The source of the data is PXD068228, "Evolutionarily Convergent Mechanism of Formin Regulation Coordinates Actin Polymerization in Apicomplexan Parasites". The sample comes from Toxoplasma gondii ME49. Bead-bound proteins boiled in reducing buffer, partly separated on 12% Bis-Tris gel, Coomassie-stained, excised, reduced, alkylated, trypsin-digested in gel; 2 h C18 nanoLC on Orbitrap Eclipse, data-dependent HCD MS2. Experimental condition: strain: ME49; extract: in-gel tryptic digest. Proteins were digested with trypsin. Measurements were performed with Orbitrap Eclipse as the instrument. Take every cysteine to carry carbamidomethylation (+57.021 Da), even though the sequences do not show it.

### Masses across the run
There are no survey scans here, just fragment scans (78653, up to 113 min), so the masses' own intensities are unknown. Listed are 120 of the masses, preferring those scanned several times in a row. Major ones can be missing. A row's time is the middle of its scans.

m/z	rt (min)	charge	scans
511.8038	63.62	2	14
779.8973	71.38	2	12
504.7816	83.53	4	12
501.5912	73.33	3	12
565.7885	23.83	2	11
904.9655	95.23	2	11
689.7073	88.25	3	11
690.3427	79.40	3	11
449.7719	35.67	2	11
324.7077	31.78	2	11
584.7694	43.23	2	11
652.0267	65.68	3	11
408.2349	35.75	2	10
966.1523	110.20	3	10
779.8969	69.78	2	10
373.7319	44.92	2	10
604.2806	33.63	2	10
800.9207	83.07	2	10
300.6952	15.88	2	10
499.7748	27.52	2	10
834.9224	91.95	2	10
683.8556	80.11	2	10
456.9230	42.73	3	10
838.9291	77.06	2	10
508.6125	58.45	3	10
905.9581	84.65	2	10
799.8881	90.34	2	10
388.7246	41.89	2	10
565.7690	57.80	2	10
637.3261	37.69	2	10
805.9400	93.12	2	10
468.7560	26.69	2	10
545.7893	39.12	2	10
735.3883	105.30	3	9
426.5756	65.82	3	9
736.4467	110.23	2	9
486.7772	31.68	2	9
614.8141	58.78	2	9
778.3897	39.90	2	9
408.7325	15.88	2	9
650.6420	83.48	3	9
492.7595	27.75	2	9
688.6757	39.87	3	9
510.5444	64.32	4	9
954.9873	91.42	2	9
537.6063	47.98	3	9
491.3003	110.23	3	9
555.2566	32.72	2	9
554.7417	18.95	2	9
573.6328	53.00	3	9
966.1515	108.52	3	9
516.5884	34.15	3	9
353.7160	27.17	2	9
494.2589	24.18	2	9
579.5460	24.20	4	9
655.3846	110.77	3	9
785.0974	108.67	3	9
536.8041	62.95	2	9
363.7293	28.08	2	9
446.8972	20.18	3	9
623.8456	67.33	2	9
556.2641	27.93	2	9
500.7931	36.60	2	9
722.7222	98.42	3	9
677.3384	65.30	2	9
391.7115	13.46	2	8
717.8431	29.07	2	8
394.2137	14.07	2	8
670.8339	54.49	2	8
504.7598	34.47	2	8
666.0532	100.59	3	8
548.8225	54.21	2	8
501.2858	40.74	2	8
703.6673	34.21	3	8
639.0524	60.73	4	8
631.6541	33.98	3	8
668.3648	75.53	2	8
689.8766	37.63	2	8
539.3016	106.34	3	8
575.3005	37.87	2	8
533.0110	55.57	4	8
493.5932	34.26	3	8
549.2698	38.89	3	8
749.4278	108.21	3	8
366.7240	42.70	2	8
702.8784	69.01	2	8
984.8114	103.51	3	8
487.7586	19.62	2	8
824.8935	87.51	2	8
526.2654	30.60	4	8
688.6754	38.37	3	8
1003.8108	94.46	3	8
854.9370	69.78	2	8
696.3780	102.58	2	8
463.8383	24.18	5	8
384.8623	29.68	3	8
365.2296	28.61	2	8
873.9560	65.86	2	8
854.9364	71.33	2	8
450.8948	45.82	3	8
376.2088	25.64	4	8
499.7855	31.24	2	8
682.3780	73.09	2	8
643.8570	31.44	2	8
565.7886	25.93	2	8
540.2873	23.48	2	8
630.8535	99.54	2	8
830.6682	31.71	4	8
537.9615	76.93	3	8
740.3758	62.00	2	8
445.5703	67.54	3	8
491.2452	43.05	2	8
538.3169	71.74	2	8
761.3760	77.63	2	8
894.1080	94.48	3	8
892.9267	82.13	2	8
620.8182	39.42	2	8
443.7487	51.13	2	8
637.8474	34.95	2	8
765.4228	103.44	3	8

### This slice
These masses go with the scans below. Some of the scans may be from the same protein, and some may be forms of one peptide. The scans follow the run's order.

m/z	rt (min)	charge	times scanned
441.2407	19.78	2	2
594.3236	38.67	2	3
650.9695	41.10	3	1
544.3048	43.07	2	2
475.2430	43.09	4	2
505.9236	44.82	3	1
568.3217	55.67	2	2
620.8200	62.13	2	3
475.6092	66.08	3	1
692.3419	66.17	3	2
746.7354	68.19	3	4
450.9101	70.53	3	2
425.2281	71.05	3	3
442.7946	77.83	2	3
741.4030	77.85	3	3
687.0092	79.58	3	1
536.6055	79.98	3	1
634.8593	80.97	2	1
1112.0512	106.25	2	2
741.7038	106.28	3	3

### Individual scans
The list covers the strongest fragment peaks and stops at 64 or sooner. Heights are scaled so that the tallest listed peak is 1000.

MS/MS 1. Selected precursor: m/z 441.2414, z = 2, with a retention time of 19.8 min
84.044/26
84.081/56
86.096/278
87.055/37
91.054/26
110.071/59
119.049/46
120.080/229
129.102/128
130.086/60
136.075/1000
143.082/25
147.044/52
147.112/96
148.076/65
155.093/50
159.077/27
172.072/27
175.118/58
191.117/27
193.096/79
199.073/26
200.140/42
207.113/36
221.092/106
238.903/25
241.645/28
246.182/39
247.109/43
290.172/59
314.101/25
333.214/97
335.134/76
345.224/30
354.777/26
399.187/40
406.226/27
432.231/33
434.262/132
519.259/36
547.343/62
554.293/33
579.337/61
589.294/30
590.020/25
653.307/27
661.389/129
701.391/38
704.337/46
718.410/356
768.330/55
Explained peaks: 147.112 (y_1 +K) | 246.182 (y_2 +V) | 333.214 (y_3 +S) | 434.262 (y_4 +T) | 547.343 (y_5 +I) | 661.389 (y_6 +N) | 718.410 (y_7 +G) | 221.092 (b_2 +YG) | 335.134 (b_3 +N) | 129.102 (y_1-18) | 130.086 (y_1-17) | 701.391 (y_7-17) | 193.096 (a_2) | 432.231 (prec-18^2) | 172.072 (int GN) | 84.081 (imm K-17) | 86.096 (imm L/I) | 87.055 (imm N) | 136.075 (imm Y)
Best hit: YGNITSVK 0.99

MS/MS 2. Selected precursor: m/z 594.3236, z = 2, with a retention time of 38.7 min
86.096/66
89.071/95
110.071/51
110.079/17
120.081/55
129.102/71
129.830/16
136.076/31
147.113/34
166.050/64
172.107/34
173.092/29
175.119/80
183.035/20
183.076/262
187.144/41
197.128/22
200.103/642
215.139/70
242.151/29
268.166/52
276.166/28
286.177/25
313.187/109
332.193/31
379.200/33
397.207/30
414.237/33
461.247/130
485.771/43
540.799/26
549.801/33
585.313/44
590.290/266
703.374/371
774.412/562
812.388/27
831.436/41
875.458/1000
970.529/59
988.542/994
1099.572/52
Explained peaks: 175.119 (y_1 +R) | 276.166 (y_2 +T) | 461.247 (y_4 +NA) | 590.290 (y_5 +E) | 703.374 (y_6 +I) | 774.412 (y_7 +A) | 875.458 (y_8 +T) | 988.542 (y_9 +L) | 200.103 (b_2 +AQ) | 313.187 (b_3 +L) | 414.237 (b_4 +T) | 379.200 (y_7-17^2) | 970.529 (y_9-18) | 485.771 (y_9-18^2) | 1099.572 (y_10-17) | 549.801 (y_10-18^2) | 183.076 (b_2-17) | 397.207 (b_4-17) | 172.107 (a_2) | 585.313 (prec-18^2) | 173.092 (int TA) | 187.144 (int LT-28) | 197.128 (int LT-18) | 215.139 (int LT) | 242.151 (int QL) | 268.166 (int LTA-18) | 286.177 (int LTA) | 86.096 (imm L/I)
Best hit: AQLTAIENATR 0.99

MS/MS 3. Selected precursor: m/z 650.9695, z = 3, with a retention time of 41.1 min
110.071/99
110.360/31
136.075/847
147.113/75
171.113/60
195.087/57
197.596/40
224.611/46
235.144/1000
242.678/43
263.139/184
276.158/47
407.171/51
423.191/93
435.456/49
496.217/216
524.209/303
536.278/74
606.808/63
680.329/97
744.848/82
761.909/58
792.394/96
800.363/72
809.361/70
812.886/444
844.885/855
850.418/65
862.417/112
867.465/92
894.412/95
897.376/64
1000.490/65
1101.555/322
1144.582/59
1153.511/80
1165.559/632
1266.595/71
Explained peaks: 147.113 (y_1 +K) | 276.158 (y_2 +E) | 423.191 (y_3 +M[Oxidation]) | 536.278 (y_4 +I) | 792.394 (y_6 +QQ) | 1165.559 (y_9 +PFE) | 680.329 (y_11^2 +GH) | 744.848 (y_12^2 +E) | 809.361 (y_13^2 +E) | 844.885 (y_14^2 +A) | 894.412 (y_15^2 +V) | 263.139 (b_2 +YV) | 1101.555 (y_9-64) | 800.363 (y_13-18^2) | 812.886 (y_14-64^2) | 862.417 (y_15-64^2) | 235.144 (a_2) | 171.113 (int VA) | 195.087 (int GH) | 110.071 (imm H) | 136.075 (imm Y)
Best hit: YVAEEGHPFEQQIM[Oxidation]EK 0.99

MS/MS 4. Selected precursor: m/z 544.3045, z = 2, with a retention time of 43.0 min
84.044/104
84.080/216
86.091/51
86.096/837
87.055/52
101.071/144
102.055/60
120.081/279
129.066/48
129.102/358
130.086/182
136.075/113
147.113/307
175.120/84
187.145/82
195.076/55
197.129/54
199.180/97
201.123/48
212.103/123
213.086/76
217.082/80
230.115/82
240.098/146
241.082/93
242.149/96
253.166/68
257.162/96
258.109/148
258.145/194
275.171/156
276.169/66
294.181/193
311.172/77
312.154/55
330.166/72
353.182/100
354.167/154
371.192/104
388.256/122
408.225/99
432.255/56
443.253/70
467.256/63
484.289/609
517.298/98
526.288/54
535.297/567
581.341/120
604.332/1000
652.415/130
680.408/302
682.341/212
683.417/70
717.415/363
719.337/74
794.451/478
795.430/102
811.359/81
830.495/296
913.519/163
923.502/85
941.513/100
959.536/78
Explained peaks: 147.113 (y_1 +K) | 275.171 (y_2 +Q) | 388.256 (y_3 +I) | 517.298 (y_4 +E) | 604.332 (y_5 +S) | 717.415 (y_6 +I) | 830.495 (y_7 +L) | 959.536 (y_8 +E) | 258.109 (b_2 +QE) | 371.192 (b_3 +L) | 129.102 (y_1-18) | 130.086 (y_1-17) | 257.162 (y_2-18) | 258.145 (y_2-17) | 240.098 (b_2-18) | 241.082 (b_2-17) | 353.182 (b_3-18) | 354.167 (b_3-17) | 682.341 (b_6-18) | 795.430 (b_7-18) | 101.071 (a_1) | 230.115 (a_2) | 535.297 (prec-18^2) | 201.123 (int IS) | 217.082 (int SE) | 242.149 (int IQ) | 312.154 (int ISE-18) | 330.166 (int ISE) | 443.253 (int ELIS) | 84.044 (imm E-18) | 84.080 (imm K-17) | 86.096 (imm L/I) | 102.055 (imm E)
Best hit: QELISEIQK 0.99

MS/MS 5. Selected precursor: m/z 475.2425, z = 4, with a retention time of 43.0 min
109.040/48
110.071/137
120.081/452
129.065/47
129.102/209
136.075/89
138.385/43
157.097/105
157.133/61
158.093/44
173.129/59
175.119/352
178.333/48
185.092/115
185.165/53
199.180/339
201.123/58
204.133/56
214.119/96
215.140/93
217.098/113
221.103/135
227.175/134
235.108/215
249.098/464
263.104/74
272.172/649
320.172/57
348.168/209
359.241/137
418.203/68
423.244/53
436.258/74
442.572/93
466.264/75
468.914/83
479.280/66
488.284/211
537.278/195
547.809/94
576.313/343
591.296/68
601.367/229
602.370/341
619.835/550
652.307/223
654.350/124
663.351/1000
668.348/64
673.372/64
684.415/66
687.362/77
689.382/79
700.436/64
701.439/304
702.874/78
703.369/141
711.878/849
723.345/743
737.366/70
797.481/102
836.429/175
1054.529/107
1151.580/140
Explained peaks: 175.119 (y_1 +R) | 272.172 (y_2 +P) | 479.280 (y_8^2) | 547.809 (y_9^2 +H) | 576.313 (y_10^2 +G) | 619.835 (y_11^2 +S) | 663.351 (y_12^2 +S) | 442.572 (y_12^3) | 711.878 (y_13^2 +P) | 214.119 (b_3 +GGV) | 158.093 (y_1-17) | 654.350 (y_12-18^2) | 702.874 (y_13-18^2) | 703.369 (y_13-17^2) | 129.102 (int GV-28) | 157.097 (int GV) | 185.092 (int PS) | 235.108 (int FD-28) | 263.104 (int FD) | 110.071 (imm H) | 120.081 (imm F)
Best hit: GGVFDPSSGHTSVIREPR 0.99

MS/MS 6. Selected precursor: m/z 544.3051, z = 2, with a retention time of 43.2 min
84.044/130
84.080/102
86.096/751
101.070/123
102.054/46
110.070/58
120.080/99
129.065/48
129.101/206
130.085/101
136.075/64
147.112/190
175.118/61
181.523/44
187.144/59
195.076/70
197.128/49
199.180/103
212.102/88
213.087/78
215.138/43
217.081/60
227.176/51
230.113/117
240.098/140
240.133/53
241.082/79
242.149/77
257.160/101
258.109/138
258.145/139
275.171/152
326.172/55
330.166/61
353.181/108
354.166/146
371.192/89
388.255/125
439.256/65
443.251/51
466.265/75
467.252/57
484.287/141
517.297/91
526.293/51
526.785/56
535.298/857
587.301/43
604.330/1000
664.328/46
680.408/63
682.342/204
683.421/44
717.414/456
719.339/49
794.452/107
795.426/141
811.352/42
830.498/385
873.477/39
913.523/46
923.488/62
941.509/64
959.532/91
Same precursor as scan 4 and at about the same time. Shared peaks include that scan's y_1, y_2, y_3, y_4, y_5, y_6, y_7 and y_8.
Explained peaks: 147.112 (y_1 +K) | 275.171 (y_2 +Q) | 388.255 (y_3 +I) | 517.297 (y_4 +E) | 604.330 (y_5 +S) | 717.414 (y_6 +I) | 830.498 (y_7 +L) | 959.532 (y_8 +E) | 258.109 (b_2 +QE) | 371.192 (b_3 +L) | 129.101 (y_1-18) | 130.085 (y_1-17) | 257.160 (y_2-18) | 258.145 (y_2-17) | 587.301 (y_5-17) | 240.098 (b_2-18) | 241.082 (b_2-17) | 353.181 (b_3-18) | 354.166 (b_3-17) | 466.265 (b_4-18) | 467.252 (b_4-17) | 682.342 (b_6-18) | 795.426 (b_7-18) | 923.488 (b_8-18) | 101.070 (a_1) | 230.113 (a_2) | 535.298 (prec-18^2) | 199.180 (int LI-28) | 217.081 (int SE) | 227.176 (int LI) | 242.149 (int IQ) | 330.166 (int ISE) | 443.251 (int ELIS) | 84.044 (imm E-18) | 84.080 (imm K-17) | 86.096 (imm L/I) | 102.054 (imm E)
Best hit: QELISEIQK 0.99

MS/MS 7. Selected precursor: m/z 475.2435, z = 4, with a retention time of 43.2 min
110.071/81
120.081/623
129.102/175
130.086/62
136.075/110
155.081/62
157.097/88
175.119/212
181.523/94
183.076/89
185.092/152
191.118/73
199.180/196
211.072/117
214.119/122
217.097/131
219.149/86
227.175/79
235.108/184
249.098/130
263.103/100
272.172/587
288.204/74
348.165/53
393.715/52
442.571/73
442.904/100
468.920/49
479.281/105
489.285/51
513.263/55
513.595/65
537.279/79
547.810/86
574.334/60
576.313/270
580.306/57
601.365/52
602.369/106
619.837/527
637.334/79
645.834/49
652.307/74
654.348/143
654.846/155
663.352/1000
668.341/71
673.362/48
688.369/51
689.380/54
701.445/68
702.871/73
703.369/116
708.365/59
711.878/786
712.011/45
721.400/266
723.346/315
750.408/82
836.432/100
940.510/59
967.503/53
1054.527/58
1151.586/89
Same precursor as scan 5 and at about the same time. The peaks in common include that scan's y_2, y_8^2, y_9^2, y_10^2, y_11^2, y_12^2, y_12^3 and y_13^2.
Explained peaks: 175.119 (y_1 +R) | 272.172 (y_2 +P) | 479.281 (y_8^2) | 547.810 (y_9^2 +H) | 576.313 (y_10^2 +G) | 619.837 (y_11^2 +S) | 663.352 (y_12^2 +S) | 442.571 (y_12^3) | 711.878 (y_13^2 +P) | 513.263 (y_14^3 +D) | 214.119 (b_3 +GGV) | 940.510 (y_8-17) | 654.348 (y_12-18^2) | 654.846 (y_12-17^2) | 702.871 (y_13-18^2) | 703.369 (y_13-17^2) | 129.102 (int GV-28) | 157.097 (int GV) | 185.092 (int PS) | 235.108 (int FD-28) | 263.103 (int FD) | 110.071 (imm H) | 120.081 (imm F) | 442.904 (y_12^3 isotope) | 513.595 (y_14^3 isotope)
Best hit: GGVFDPSSGHTSVIREPR 0.99

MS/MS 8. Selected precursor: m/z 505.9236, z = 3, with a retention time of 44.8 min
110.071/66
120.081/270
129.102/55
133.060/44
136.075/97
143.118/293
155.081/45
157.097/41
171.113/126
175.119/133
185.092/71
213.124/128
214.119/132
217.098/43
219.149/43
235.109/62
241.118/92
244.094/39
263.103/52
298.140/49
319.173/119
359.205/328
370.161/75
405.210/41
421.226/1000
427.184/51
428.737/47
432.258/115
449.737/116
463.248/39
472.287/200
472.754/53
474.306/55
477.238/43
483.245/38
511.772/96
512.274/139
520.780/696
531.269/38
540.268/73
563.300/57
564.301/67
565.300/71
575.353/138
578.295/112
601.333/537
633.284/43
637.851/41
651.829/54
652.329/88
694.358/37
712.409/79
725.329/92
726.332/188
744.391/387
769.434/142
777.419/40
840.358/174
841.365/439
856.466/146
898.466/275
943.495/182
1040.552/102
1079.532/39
Against scan 5, the neutral mass is about 382.19 Da lighter. The peaks in common include that scan's b_3 and y_1. Moved by the same mass, divided by the ion's charge: scan 5's y_11^2 to 428.737 (y_8^2 here), y_13^2 to 520.780 (y_10^2 here).
Explained peaks: 175.119 (y_1 +R) | 474.306 (y_4 +SVI) | 575.353 (y_5 +T) | 712.409 (y_6 +H) | 769.434 (y_7 +G) | 856.466 (y_8 +S) | 428.737 (y_8^2) | 943.495 (y_9 +S) | 1040.552 (y_10 +P) | 520.780 (y_10^2) | 578.295 (y_11^2 +D) | 651.829 (y_12^2 +F) | 214.119 (b_3 +GGV) | 463.248 (y_9-18^2) | 511.772 (y_10-18^2) | 110.071 (imm H) | 120.081 (imm F)
Best hit: GGVFDPSSGHTSVIR 0.99

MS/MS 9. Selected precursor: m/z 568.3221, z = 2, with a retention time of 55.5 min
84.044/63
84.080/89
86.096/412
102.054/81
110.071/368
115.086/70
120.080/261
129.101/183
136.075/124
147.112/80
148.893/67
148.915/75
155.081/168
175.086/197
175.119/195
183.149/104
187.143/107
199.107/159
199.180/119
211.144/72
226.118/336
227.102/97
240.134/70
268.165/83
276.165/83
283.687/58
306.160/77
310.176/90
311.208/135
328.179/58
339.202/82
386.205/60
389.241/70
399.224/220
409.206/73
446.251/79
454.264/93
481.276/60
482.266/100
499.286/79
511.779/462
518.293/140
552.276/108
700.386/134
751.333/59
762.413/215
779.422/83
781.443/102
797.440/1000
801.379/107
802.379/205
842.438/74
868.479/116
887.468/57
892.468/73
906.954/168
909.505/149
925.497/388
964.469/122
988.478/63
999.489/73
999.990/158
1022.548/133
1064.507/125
Explained peaks: 147.112 (y_1 +K) | 389.241 (y_3 +LE) | 700.386 (y_6 +PVD) | 797.440 (y_7 +P) | 399.224 (y_7^2) | 868.479 (y_8 +A) | 925.497 (y_9 +G) | 1022.548 (y_10 +P) | 511.779 (y_10^2) | 211.144 (b_2 +LP) | 268.165 (b_3 +G) | 339.202 (b_4 +A) | 129.101 (y_1-18) | 779.422 (y_7-18) | 183.149 (a_2) | 311.208 (a_4) | 226.118 (int PGA) | 409.206 (int PPVD) | 84.044 (imm E-18) | 84.080 (imm K-17) | 86.096 (imm L/I) | 102.054 (imm E)
Best hit: LPGAPPVDLEK 0.99
Probable co-eluting peptide: QKEIIPEADESVRPQHSEPLTFER [z=5] - 175.119 (y_1) | 386.205 (b_3) | 499.286 (b_4) | 552.276 (y_4) | 762.413 (y_6) | 909.505 (b_8)

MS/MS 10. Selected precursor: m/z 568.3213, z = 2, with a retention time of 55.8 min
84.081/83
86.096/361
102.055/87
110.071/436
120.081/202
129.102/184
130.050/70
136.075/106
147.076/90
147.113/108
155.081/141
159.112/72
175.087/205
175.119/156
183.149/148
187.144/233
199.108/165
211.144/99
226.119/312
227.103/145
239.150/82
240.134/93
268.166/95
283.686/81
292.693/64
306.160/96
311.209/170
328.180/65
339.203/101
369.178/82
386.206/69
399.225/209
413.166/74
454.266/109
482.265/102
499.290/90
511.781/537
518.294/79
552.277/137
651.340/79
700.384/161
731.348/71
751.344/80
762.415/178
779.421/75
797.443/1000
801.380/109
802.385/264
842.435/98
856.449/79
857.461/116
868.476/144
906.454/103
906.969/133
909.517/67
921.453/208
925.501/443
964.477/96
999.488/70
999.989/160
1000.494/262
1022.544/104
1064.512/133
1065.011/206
The same precursor as scan 9 and at about the same time. Recurring here: scan 9's y_1, y_6, y_7, y_7^2, y_8, y_9, y_10 and y_10^2.
Explained peaks: 147.113 (y_1 +K) | 700.384 (y_6) | 797.443 (y_7 +P) | 399.225 (y_7^2) | 868.476 (y_8 +A) | 925.501 (y_9 +G) | 1022.544 (y_10 +P) | 511.781 (y_10^2) | 211.144 (b_2 +LP) | 268.166 (b_3 +G) | 339.203 (b_4 +A) | 129.102 (y_1-18) | 183.149 (a_2) | 311.209 (a_4) | 226.119 (int PGA) | 651.340 (int PPVDLE) | 84.081 (imm K-17) | 86.096 (imm L/I) | 102.055 (imm E)
Best hit: LPGAPPVDLEK 0.99
Probable co-eluting peptide: QKEIIPEADESVRPQHSEPLTFER [z=5] - 175.119 (y_1) | 386.206 (b_3) | 499.290 (b_4) | 552.277 (y_4) | 762.415 (y_6)

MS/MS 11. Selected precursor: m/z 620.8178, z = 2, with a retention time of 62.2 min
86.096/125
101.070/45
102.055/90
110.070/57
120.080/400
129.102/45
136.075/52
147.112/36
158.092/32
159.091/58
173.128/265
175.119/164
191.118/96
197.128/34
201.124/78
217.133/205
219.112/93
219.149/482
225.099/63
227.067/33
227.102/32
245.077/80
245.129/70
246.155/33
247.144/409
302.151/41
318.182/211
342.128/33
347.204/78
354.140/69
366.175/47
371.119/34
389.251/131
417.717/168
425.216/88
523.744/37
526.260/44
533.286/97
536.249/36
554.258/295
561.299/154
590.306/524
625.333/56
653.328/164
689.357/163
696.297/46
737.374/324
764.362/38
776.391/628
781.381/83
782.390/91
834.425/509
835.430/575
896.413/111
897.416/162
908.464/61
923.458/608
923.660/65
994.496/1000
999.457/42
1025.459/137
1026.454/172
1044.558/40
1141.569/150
Explained peaks: 175.119 (y_1 +R) | 389.251 (y_3 +TL) | 561.299 (y_5 +GD) | 689.357 (y_6 +Q) | 776.391 (y_7 +S) | 923.458 (y_8 +F) | 994.496 (y_9 +A) | 1141.569 (y_10 +F) | 247.144 (b_2 +VF) | 318.182 (b_3 +A) | 158.092 (y_1-17) | 219.149 (a_2) | 191.118 (int FA-28) | 219.112 (int FA) | 86.096 (imm L/I) | 101.070 (imm Q) | 120.080 (imm F)
Best hit: VFAFSQGDTLR 0.99
Probable co-eluting peptide: SLSHEVQDEPFGWTAR [z=3] - 201.124 (b_2) | 246.155 (y_2) | 347.204 (y_3) | 425.216 (b_4) | 533.286 (y_4) | 554.258 (b_5) | 590.306 (y_5) | 653.328 (b_6) | 737.374 (y_6) | 781.381 (b_7) | 834.425 (y_7) | 896.413 (b_8) | 1025.459 (b_9)

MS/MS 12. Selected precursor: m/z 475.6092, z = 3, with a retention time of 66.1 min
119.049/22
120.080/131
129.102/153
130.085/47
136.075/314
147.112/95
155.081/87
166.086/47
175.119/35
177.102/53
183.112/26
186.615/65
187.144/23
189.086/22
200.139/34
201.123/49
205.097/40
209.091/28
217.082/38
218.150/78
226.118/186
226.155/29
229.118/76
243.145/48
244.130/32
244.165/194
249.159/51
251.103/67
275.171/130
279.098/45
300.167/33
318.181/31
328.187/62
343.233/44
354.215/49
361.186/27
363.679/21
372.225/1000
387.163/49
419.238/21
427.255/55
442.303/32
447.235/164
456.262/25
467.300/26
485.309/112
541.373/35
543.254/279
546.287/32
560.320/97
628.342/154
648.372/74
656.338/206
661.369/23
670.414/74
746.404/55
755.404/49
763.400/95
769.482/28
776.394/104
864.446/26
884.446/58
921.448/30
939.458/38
Explained peaks: 147.112 (y_1 +K) | 244.165 (y_2 +P) | 343.233 (y_3 +V) | 442.303 (y_4 +V) | 541.373 (y_5 +V) | 670.414 (y_6 +E) | 769.482 (y_7 +V) | 387.163 (b_3 +RDD) | 543.254 (b_5 +VG) | 656.338 (b_6 +I) | 755.404 (b_7 +V) | 884.446 (b_8 +E) | 129.102 (y_1-18) | 130.085 (y_1-17) | 226.155 (y_2-18) | 628.342 (a_6) | 328.187 (int VEV) | 427.255 (int VEVV)
Best hit: RDDVGIVEVVVPK 0.99

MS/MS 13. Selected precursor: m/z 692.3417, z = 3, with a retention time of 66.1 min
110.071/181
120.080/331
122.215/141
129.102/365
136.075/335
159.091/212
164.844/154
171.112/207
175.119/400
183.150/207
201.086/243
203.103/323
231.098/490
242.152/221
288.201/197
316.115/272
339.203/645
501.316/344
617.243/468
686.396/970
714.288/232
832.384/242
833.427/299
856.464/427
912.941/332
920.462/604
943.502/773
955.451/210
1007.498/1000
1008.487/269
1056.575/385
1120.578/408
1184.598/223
Explained peaks: 175.119 (y_1 +R) | 288.201 (y_2 +L) | 501.316 (y_5 +AAA) | 686.396 (y_7 +GQ) | 833.427 (y_8 +M[Oxidation]) | 920.462 (y_9 +S) | 1007.498 (y_10 +S) | 1120.578 (y_11 +L) | 231.098 (b_2 +TE) | 617.243 (b_6) | 714.288 (b_7 +P) | 856.464 (y_9-64) | 943.502 (y_10-64) | 1056.575 (y_11-64) | 203.103 (a_2) | 201.086 (int EA) | 242.152 (int LQ) | 316.115 (int AED) | 339.203 (int PLQ)
Best hit: TEAEDAPLQLSSM[Oxidation]GQAAALR 0.99

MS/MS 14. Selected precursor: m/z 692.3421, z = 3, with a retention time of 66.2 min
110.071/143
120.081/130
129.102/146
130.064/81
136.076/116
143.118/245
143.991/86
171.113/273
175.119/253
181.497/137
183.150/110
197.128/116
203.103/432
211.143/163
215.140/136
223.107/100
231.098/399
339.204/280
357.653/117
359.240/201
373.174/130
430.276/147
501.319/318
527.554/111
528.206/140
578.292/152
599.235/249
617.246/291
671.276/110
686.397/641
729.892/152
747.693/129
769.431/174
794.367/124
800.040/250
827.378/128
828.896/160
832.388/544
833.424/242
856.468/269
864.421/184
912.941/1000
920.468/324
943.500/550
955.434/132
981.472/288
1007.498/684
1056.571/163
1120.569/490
The same precursor as scan 13 and at about the same time. Shared peaks include scan 13's b_6, y_1, y_5, y_7, y_8, y_9, y_10 and y_11.
Explained peaks: 175.119 (y_1 +R) | 359.240 (y_3 +AL) | 430.276 (y_4 +A) | 501.319 (y_5 +A) | 686.397 (y_7 +GQ) | 833.424 (y_8 +M[Oxidation]) | 920.468 (y_9 +S) | 1007.498 (y_10 +S) | 1120.569 (y_11 +L) | 729.892 (y_14^2 +PLQ) | 231.098 (b_2 +TE) | 617.246 (b_6) | 827.378 (b_8 +PL) | 955.434 (b_9 +Q) | 769.431 (y_8-64) | 856.468 (y_9-64) | 943.500 (y_10-64) | 599.235 (b_6-18) | 203.103 (a_2) | 183.150 (int PL-28) | 211.143 (int PL) | 339.204 (int PLQ)
Best hit: TEAEDAPLQLSSM[Oxidation]GQAAALR 0.99

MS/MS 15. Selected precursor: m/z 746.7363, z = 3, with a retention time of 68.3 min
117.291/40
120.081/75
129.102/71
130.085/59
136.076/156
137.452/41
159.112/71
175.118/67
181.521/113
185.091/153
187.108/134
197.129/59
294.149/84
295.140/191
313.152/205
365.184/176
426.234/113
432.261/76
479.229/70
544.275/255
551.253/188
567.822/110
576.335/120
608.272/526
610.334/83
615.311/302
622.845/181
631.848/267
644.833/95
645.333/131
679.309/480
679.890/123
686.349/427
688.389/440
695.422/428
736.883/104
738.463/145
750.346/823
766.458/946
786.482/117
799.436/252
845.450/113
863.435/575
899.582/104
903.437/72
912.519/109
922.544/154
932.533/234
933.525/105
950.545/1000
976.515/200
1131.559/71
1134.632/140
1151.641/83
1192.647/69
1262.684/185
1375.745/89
Explained peaks: 294.149 (y_2 +M[Oxidation]K) | 365.184 (y_3 +A) | 551.253 (y_5 +GE) | 608.272 (y_6 +G) | 679.309 (y_7 +A) | 750.346 (y_8 +A) | 863.435 (y_9 +L) | 976.515 (y_10 +L) | 644.833 (y_13^2 +PSQ) | 736.883 (y_15^2 +PS) | 187.108 (b_2 +SV) | 695.422 (b_7) | 766.458 (b_8 +A) | 432.261 (b_9^2 +P) | 950.545 (b_10 +S) | 1134.632 (b_12 +PS) | 567.822 (b_12^2) | 1262.684 (b_13 +Q) | 631.848 (b_13^2) | 688.389 (b_14^2 +L) | 129.102 (y_1-18) | 130.085 (y_1-17) | 615.311 (y_7-64) | 686.349 (y_8-64) | 799.436 (y_9-64) | 912.519 (y_10-64) | 544.275 (y_11-17^2) | 932.533 (b_10-18) | 933.525 (b_10-17) | 622.845 (b_13-18^2) | 159.112 (a_2) | 738.463 (a_8) | 922.544 (a_10) | 185.091 (int PS) | 197.129 (int PV) | 295.140 (int PSQ-18) | 313.152 (int PSQ) | 426.234 (int PSQL) | 645.333 (y_13^2 isotope)
Best hit: SVGRPVVAPSPSQLLAAGGEAM[Oxidation]K 0.99

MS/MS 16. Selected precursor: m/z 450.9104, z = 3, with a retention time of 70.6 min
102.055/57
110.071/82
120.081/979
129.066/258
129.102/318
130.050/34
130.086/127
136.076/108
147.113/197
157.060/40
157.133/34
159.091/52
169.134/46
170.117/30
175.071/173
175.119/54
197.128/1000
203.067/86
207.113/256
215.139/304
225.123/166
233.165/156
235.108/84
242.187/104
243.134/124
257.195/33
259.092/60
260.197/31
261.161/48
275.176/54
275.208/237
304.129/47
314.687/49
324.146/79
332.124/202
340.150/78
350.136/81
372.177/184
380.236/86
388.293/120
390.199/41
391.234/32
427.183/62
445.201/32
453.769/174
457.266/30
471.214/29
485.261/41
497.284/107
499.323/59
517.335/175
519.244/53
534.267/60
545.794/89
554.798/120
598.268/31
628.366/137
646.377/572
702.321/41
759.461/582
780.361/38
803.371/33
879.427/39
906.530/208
Explained peaks: 147.113 (y_1 +K) | 275.208 (y_2 +K) | 388.293 (y_3 +I) | 517.335 (y_4 +E) | 646.377 (y_5 +E) | 759.461 (y_6 +L) | 380.236 (y_6^2) | 906.530 (y_7 +F) | 453.769 (y_7^2) | 497.284 (y_8^2 +S) | 554.798 (y_9^2 +D) | 243.134 (b_2 +EI) | 129.102 (y_1-18) | 130.086 (y_1-17) | 257.195 (y_2-18) | 499.323 (y_4-18) | 628.366 (y_5-18) | 314.687 (y_5-18^2) | 545.794 (y_9-18^2) | 225.123 (b_2-18) | 340.150 (b_3-18) | 427.183 (b_4-18) | 102.055 (a_1) | 215.139 (a_2) | 175.071 (int DS-28) | 203.067 (int DS) | 207.113 (int SF-28) | 233.165 (int FL-28) | 235.108 (int SF) | 242.187 (int IK) | 259.092 (int EE) | 261.161 (int FL) | 332.124 (int DSF-18) | 350.136 (int DSF) | 372.177 (int LEE) | 485.261 (int LEEI) | 519.244 (int FLEE) | 120.081 (imm F)
Best hit: EIDSFLEEIKK 0.99

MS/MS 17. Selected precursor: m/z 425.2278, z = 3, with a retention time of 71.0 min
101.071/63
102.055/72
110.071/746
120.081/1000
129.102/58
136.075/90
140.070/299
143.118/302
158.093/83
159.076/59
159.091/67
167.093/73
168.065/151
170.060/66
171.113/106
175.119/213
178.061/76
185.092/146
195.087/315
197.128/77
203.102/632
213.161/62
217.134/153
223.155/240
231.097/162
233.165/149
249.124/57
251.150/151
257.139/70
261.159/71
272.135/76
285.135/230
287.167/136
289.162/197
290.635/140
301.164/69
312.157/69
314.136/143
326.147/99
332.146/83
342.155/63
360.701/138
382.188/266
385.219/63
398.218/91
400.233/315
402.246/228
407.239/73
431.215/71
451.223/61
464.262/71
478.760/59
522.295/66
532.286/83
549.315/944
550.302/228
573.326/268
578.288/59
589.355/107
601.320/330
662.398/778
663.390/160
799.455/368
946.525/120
Explained peaks: 175.119 (y_1 +R) | 289.162 (y_3 +GG) | 402.246 (y_4 +L) | 549.315 (y_5 +F) | 662.398 (y_6 +I) | 799.455 (y_7 +H) | 400.233 (y_7^2) | 946.525 (y_8 +F) | 522.295 (y_9^2 +P) | 231.097 (b_2 +TE) | 158.093 (y_1-17) | 272.135 (y_3-17) | 385.219 (y_4-17) | 532.286 (y_5-17) | 203.102 (a_2) | 143.118 (int LG-28) | 171.113 (int LG) | 223.155 (int HI-28) | 233.165 (int IF-28) | 251.150 (int HI) | 257.139 (int FH-28) | 261.159 (int IF) | 285.135 (int FH) | 382.188 (int PFH) | 398.218 (int FHI) | 102.055 (imm E) | 110.071 (imm H) | 120.081 (imm F)
Best hit: TEPFHIFLGGR 0.99

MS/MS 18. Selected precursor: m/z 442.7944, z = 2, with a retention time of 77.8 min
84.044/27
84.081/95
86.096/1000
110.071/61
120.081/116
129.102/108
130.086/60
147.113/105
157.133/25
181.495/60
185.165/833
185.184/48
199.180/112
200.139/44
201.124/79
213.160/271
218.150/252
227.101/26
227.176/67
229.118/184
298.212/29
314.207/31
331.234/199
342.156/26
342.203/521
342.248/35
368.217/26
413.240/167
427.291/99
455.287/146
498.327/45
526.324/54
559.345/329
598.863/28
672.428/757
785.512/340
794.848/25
Explained peaks: 147.113 (y_1 +K) | 218.150 (y_2 +A) | 331.234 (y_3 +L) | 559.345 (y_5 +DL) | 672.428 (y_6 +I) | 785.512 (y_7 +L) | 213.160 (b_2 +VL) | 129.102 (y_1-18) | 130.086 (y_1-17) | 200.139 (y_2-18) | 201.124 (y_2-17) | 314.207 (y_3-17) | 427.291 (y_4-17) | 185.165 (a_2) | 199.180 (int LI-28) | 227.176 (int LI) | 229.118 (int ID) | 298.212 (int LLA) | 342.203 (int LID) | 413.240 (int DLLA) | 455.287 (int LIDL) | 84.081 (imm K-17) | 86.096 (imm L/I)
Best hit: VLIDLLAK 0.99

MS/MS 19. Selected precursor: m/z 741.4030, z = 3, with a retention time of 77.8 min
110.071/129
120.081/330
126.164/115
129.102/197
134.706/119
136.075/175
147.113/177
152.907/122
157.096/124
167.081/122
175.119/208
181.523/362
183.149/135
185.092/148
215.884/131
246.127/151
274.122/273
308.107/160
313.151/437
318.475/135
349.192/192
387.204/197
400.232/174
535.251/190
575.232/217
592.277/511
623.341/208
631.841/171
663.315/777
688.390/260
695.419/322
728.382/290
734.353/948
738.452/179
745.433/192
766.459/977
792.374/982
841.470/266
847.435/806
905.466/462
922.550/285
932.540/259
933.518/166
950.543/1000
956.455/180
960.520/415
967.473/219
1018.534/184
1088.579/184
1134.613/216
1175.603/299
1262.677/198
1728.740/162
Compared with scan 15, the neutral mass is about 16.00 Da lighter. Recurring here: scan 15's b_7, b_8, b_10, b_12, b_13, b_13^2 and b_14^2. Shifted by that mass: that scan's y_3 to 349.192, y_5 to 535.251, y_6 to 592.277, y_7 to 663.315, y_8 to 734.353.
Explained peaks: 147.113 (y_1 +K) | 349.192 (y_3 +AM) | 535.251 (y_5 +GE) | 592.277 (y_6 +G) | 663.315 (y_7 +A) | 734.353 (y_8 +A) | 847.435 (y_9 +L) | 960.520 (y_10 +L) | 1088.579 (y_11 +Q) | 1175.603 (y_12 +S) | 400.232 (b_4) | 695.419 (b_7 +PVV) | 766.459 (b_8 +A) | 950.543 (b_10 +PS) | 1134.613 (b_12 +PS) | 1262.677 (b_13 +Q) | 631.841 (b_13^2) | 688.390 (b_14^2 +L) | 129.102 (y_1-18) | 932.540 (b_10-18) | 933.518 (b_10-17) | 623.341 (b_13-17^2) | 922.550 (a_10) | 157.096 (int VG) | 167.081 (int PS-18) | 185.092 (int PS) | 313.151 (int PSQ)
Best hit: SVGRPVVAPSPSQLLAAGGEAMK 0.99

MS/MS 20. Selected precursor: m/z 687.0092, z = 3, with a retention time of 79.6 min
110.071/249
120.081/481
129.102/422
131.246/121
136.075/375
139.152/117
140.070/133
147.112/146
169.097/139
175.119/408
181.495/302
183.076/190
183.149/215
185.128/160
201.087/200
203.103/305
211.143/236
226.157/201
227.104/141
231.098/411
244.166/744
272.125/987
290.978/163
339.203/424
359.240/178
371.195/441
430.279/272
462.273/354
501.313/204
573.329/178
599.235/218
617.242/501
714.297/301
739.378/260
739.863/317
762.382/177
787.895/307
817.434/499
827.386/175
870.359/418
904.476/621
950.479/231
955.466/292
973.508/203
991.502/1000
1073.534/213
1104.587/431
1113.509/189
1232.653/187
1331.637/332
Compared with scan 13, this peptide measures about 16.00 Da lighter. Recurring here: scan 13's b_2, b_6, b_7, y_1 and y_5. Moved by the same mass: that scan's y_8 to 817.434, y_9 to 904.476, y_10 to 991.502, y_11 to 1104.587.
Explained peaks: 175.119 (y_1 +R) | 359.240 (y_3 +AL) | 430.279 (y_4 +A) | 501.313 (y_5 +A) | 817.434 (y_8 +MGQ) | 904.476 (y_9 +S) | 991.502 (y_10 +S) | 1104.587 (y_11 +L) | 1232.653 (y_12 +Q) | 231.098 (b_2 +TE) | 617.242 (b_6) | 714.297 (b_7 +P) | 827.386 (b_8 +L) | 599.235 (b_6-18) | 203.103 (a_2) | 339.203 (int PLQ)
Best hit: TEAEDAPLQLSSMGQAAALR 0.99

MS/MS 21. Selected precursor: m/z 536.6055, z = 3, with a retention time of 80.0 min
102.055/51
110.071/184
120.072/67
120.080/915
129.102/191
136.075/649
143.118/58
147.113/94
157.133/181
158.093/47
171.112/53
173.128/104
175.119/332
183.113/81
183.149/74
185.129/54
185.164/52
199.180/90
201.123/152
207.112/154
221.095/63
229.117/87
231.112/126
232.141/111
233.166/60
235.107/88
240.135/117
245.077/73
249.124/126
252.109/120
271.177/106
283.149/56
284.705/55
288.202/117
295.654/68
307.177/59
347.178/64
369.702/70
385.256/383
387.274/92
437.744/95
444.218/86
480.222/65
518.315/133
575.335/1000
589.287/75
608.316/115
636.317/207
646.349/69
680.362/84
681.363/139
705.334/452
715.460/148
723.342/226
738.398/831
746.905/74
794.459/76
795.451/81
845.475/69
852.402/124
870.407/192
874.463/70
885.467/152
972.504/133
Explained peaks: 175.119 (y_1 +R) | 288.202 (y_2 +I) | 387.274 (y_3 +V) | 518.315 (y_4 +M) | 575.335 (y_5 +G) | 738.398 (y_6 +Y) | 369.702 (y_6^2) | 885.467 (y_7 +F) | 972.504 (y_8 +S) | 252.109 (b_2 +HN) | 480.222 (b_4 +LD) | 636.317 (b_6 +GV) | 723.342 (b_7 +S) | 870.407 (b_8 +F) | 158.093 (y_1-17) | 271.177 (y_2-17) | 347.178 (b_3-18) | 705.334 (b_7-18) | 852.402 (b_8-18) | 608.316 (a_6) | 201.123 (int LD-28) | 207.112 (int SF-28) | 229.117 (int LD) | 235.107 (int SF) | 110.071 (imm H) | 120.080 (imm F) | 136.075 (imm Y)
Best hit: HNLDGVSFYGMVIR 0.99

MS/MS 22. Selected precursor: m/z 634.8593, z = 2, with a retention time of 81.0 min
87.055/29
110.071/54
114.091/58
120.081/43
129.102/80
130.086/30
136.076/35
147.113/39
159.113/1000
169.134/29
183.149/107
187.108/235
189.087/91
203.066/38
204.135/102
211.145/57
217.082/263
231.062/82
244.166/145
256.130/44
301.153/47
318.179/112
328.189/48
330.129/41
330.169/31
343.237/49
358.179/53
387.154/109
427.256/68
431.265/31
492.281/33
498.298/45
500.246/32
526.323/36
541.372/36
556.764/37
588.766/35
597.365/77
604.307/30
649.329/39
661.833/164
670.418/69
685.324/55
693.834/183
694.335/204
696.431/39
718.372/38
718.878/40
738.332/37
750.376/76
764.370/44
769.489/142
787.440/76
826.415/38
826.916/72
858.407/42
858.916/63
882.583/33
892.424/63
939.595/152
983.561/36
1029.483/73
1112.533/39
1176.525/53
Against scan 12, this peptide measures about 156.10 Da lighter. Recurring here: scan 12's y_1, y_2, y_3, y_5, y_6 and y_7. Shifted by that mass: scan 12's b_3 to 231.062 (b_2 here), b_5 to 387.154 (b_4 here), b_6 to 500.246 (b_5 here).
Explained peaks: 147.113 (y_1 +K) | 244.166 (y_2 +P) | 343.237 (y_3 +V) | 541.372 (y_5 +VV) | 670.418 (y_6 +E) | 769.489 (y_7 +V) | 882.583 (y_8 +I) | 939.595 (y_9 +G) | 231.062 (b_2 +DD) | 330.129 (b_3 +V) | 387.154 (b_4 +G) | 500.246 (b_5 +I) | 129.102 (y_1-18) | 130.086 (y_1-17) | 203.066 (a_2)
Best hit: DDVGIVEVVVPK 0.99

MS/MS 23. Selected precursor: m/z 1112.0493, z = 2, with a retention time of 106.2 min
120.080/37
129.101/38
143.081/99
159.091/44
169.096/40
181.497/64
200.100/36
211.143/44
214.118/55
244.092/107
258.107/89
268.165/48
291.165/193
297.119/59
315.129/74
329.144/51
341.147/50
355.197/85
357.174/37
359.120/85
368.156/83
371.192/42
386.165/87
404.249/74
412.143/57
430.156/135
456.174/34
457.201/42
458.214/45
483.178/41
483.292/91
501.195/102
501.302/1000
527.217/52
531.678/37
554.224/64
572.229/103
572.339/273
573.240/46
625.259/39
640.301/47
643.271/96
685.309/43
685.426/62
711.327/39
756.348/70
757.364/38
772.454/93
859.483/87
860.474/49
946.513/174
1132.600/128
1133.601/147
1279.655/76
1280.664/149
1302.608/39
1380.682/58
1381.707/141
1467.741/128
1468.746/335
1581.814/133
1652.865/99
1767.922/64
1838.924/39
Explained peaks: 291.165 (y_3 +GSK) | 404.249 (y_4 +L) | 501.302 (y_5 +P) | 572.339 (y_6 +A) | 685.426 (y_7 +L) | 772.454 (y_8 +S) | 859.483 (y_9 +S) | 946.513 (y_10 +S) | 1132.600 (y_11 +W) | 1279.655 (y_12 +F) | 1467.741 (y_14 +ST) | 143.081 (b_2 +AA) | 214.118 (b_3 +A) | 386.165 (b_5 +GD) | 457.201 (b_6 +A) | 572.229 (b_7 +D) | 643.271 (b_8 +A) | 756.348 (b_9 +L) | 129.101 (y_1-18) | 483.292 (y_5-18) | 368.156 (b_5-18) | 554.224 (b_7-18) | 625.259 (b_8-18) | 169.096 (int AP) | 200.100 (int AAG) | 211.143 (int PL) | 244.092 (int AGD) | 258.107 (int ADA) | 268.165 (int PLG) | 315.129 (int AAGD) | 355.197 (int PLGS) | 359.120 (int GDAD) | 371.192 (int ADAL) | 120.080 (imm F) | 159.091 (imm W) | 1133.601 (y_11 isotope)
Best hit: AAAGDADALSTFWSSSLAPLGSK 0.99

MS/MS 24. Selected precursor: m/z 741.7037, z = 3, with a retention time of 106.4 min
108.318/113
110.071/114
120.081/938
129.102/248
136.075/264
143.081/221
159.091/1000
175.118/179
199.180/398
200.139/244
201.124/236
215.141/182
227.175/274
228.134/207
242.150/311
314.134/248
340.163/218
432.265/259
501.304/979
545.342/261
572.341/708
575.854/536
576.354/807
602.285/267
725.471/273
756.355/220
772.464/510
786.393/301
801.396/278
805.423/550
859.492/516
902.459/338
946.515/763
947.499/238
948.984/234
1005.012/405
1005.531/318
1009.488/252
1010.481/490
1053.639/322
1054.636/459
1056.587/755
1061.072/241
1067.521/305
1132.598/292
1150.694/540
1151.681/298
The same neutral mass as scan 23, at another charge and at about the same time. Shared peaks include that scan's b_2, b_9, y_5, y_6, y_8, y_9, y_10 and y_11.
Explained peaks: 501.304 (y_5) | 572.341 (y_6 +A) | 772.464 (y_8 +SL) | 859.492 (y_9 +S) | 946.515 (y_10 +S) | 1132.598 (y_11 +W) | 143.081 (b_2 +AA) | 756.355 (b_9) | 129.102 (y_1-18) | 242.150 (y_5-18^2) | 1067.521 (y_22-18^2) | 120.081 (imm F) | 159.091 (imm W)
Best hit: AAAGDADALSTFWSSSLAPLGSK 0.90
Probable co-eluting peptide: GAVLQCVEAATLGM[Oxidation]PFEVWK [z=3] - 228.134 (b_3) | 432.265 (y_3) | 805.423 (y_6) | 1009.488 (y_8)

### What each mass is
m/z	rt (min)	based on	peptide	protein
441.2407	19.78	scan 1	YGNITSVK	RNA recognition motif-containing protein (A0A7J6K8C8)
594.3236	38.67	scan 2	AQLTAIENATR	RNA recognition motif-containing protein (A0A7J6K8C8)
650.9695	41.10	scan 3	YVAEEGHPFEQQIM[Oxidation]EK	RNA recognition motif-containing protein (A0A7J6K8C8)
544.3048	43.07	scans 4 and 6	QELISEIQK	RNA recognition motif-containing protein (A0A7J6K8C8)
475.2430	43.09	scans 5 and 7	GGVFDPSSGHTSVIREPR	RNA recognition motif-containing protein (A0A7J6K8C8)
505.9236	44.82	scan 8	GGVFDPSSGHTSVIR	RNA recognition motif-containing protein (A0A7J6K8C8)
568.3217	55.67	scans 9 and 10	LPGAPPVDLEK	RNA recognition motif-containing protein (A0A7J6K8C8)
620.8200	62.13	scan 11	VFAFSQGDTLR	RNA recognition motif-containing protein (A0A7J6K8C8)
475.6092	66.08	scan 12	RDDVGIVEVVVPK	RNA recognition motif-containing protein (A0A7J6K8C8)
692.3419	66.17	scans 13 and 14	TEAEDAPLQLSSM[Oxidation]GQAAALR	RNA recognition motif-containing protein (A0A7J6K8C8)
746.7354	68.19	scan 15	SVGRPVVAPSPSQLLAAGGEAM[Oxidation]K	RNA recognition motif-containing protein (A0A7J6K8C8)
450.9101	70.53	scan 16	EIDSFLEEIKK	RNA recognition motif-containing protein (A0A7J6K8C8)
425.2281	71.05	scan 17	TEPFHIFLGGR	RNA recognition motif-containing protein (A0A7J6K8C8)
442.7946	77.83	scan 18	VLIDLLAK	RNA recognition motif-containing protein (A0A7J6K8C8)
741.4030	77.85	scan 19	SVGRPVVAPSPSQLLAAGGEAMK	RNA recognition motif-containing protein (A0A7J6K8C8)
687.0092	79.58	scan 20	TEAEDAPLQLSSMGQAAALR	RNA recognition motif-containing protein (A0A7J6K8C8)
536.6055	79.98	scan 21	HNLDGVSFYGMVIR	RNA recognition motif-containing protein (A0A7J6K8C8)
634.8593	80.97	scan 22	DDVGIVEVVVPK	RNA recognition motif-containing protein (A0A7J6K8C8)
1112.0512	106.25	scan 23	AAAGDADALSTFWSSSLAPLGSK	RNA recognition motif-containing protein (A0A7J6K8C8)
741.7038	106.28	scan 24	AAAGDADALSTFWSSSLAPLGSK	RNA recognition motif-containing protein (A0A7J6K8C8)

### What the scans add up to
- Scans 1, 2, 3, 4, 5, 6, 7, 8, 9, 10, 11, 12, 13, 14, 15, 16, 17, 18, 19, 20, 21, 22, 23 and 24: 17 peptides of RNA recognition motif-containing protein (TGRH88_030440, A0A7J6K8C8). These scans cover residues 48-65, 116-126, 155-176, 203-210, 242-255, 261-283, 327-339, 345-368, 396-406, 410-420, 718-760 and 886-894 of its 999 residues.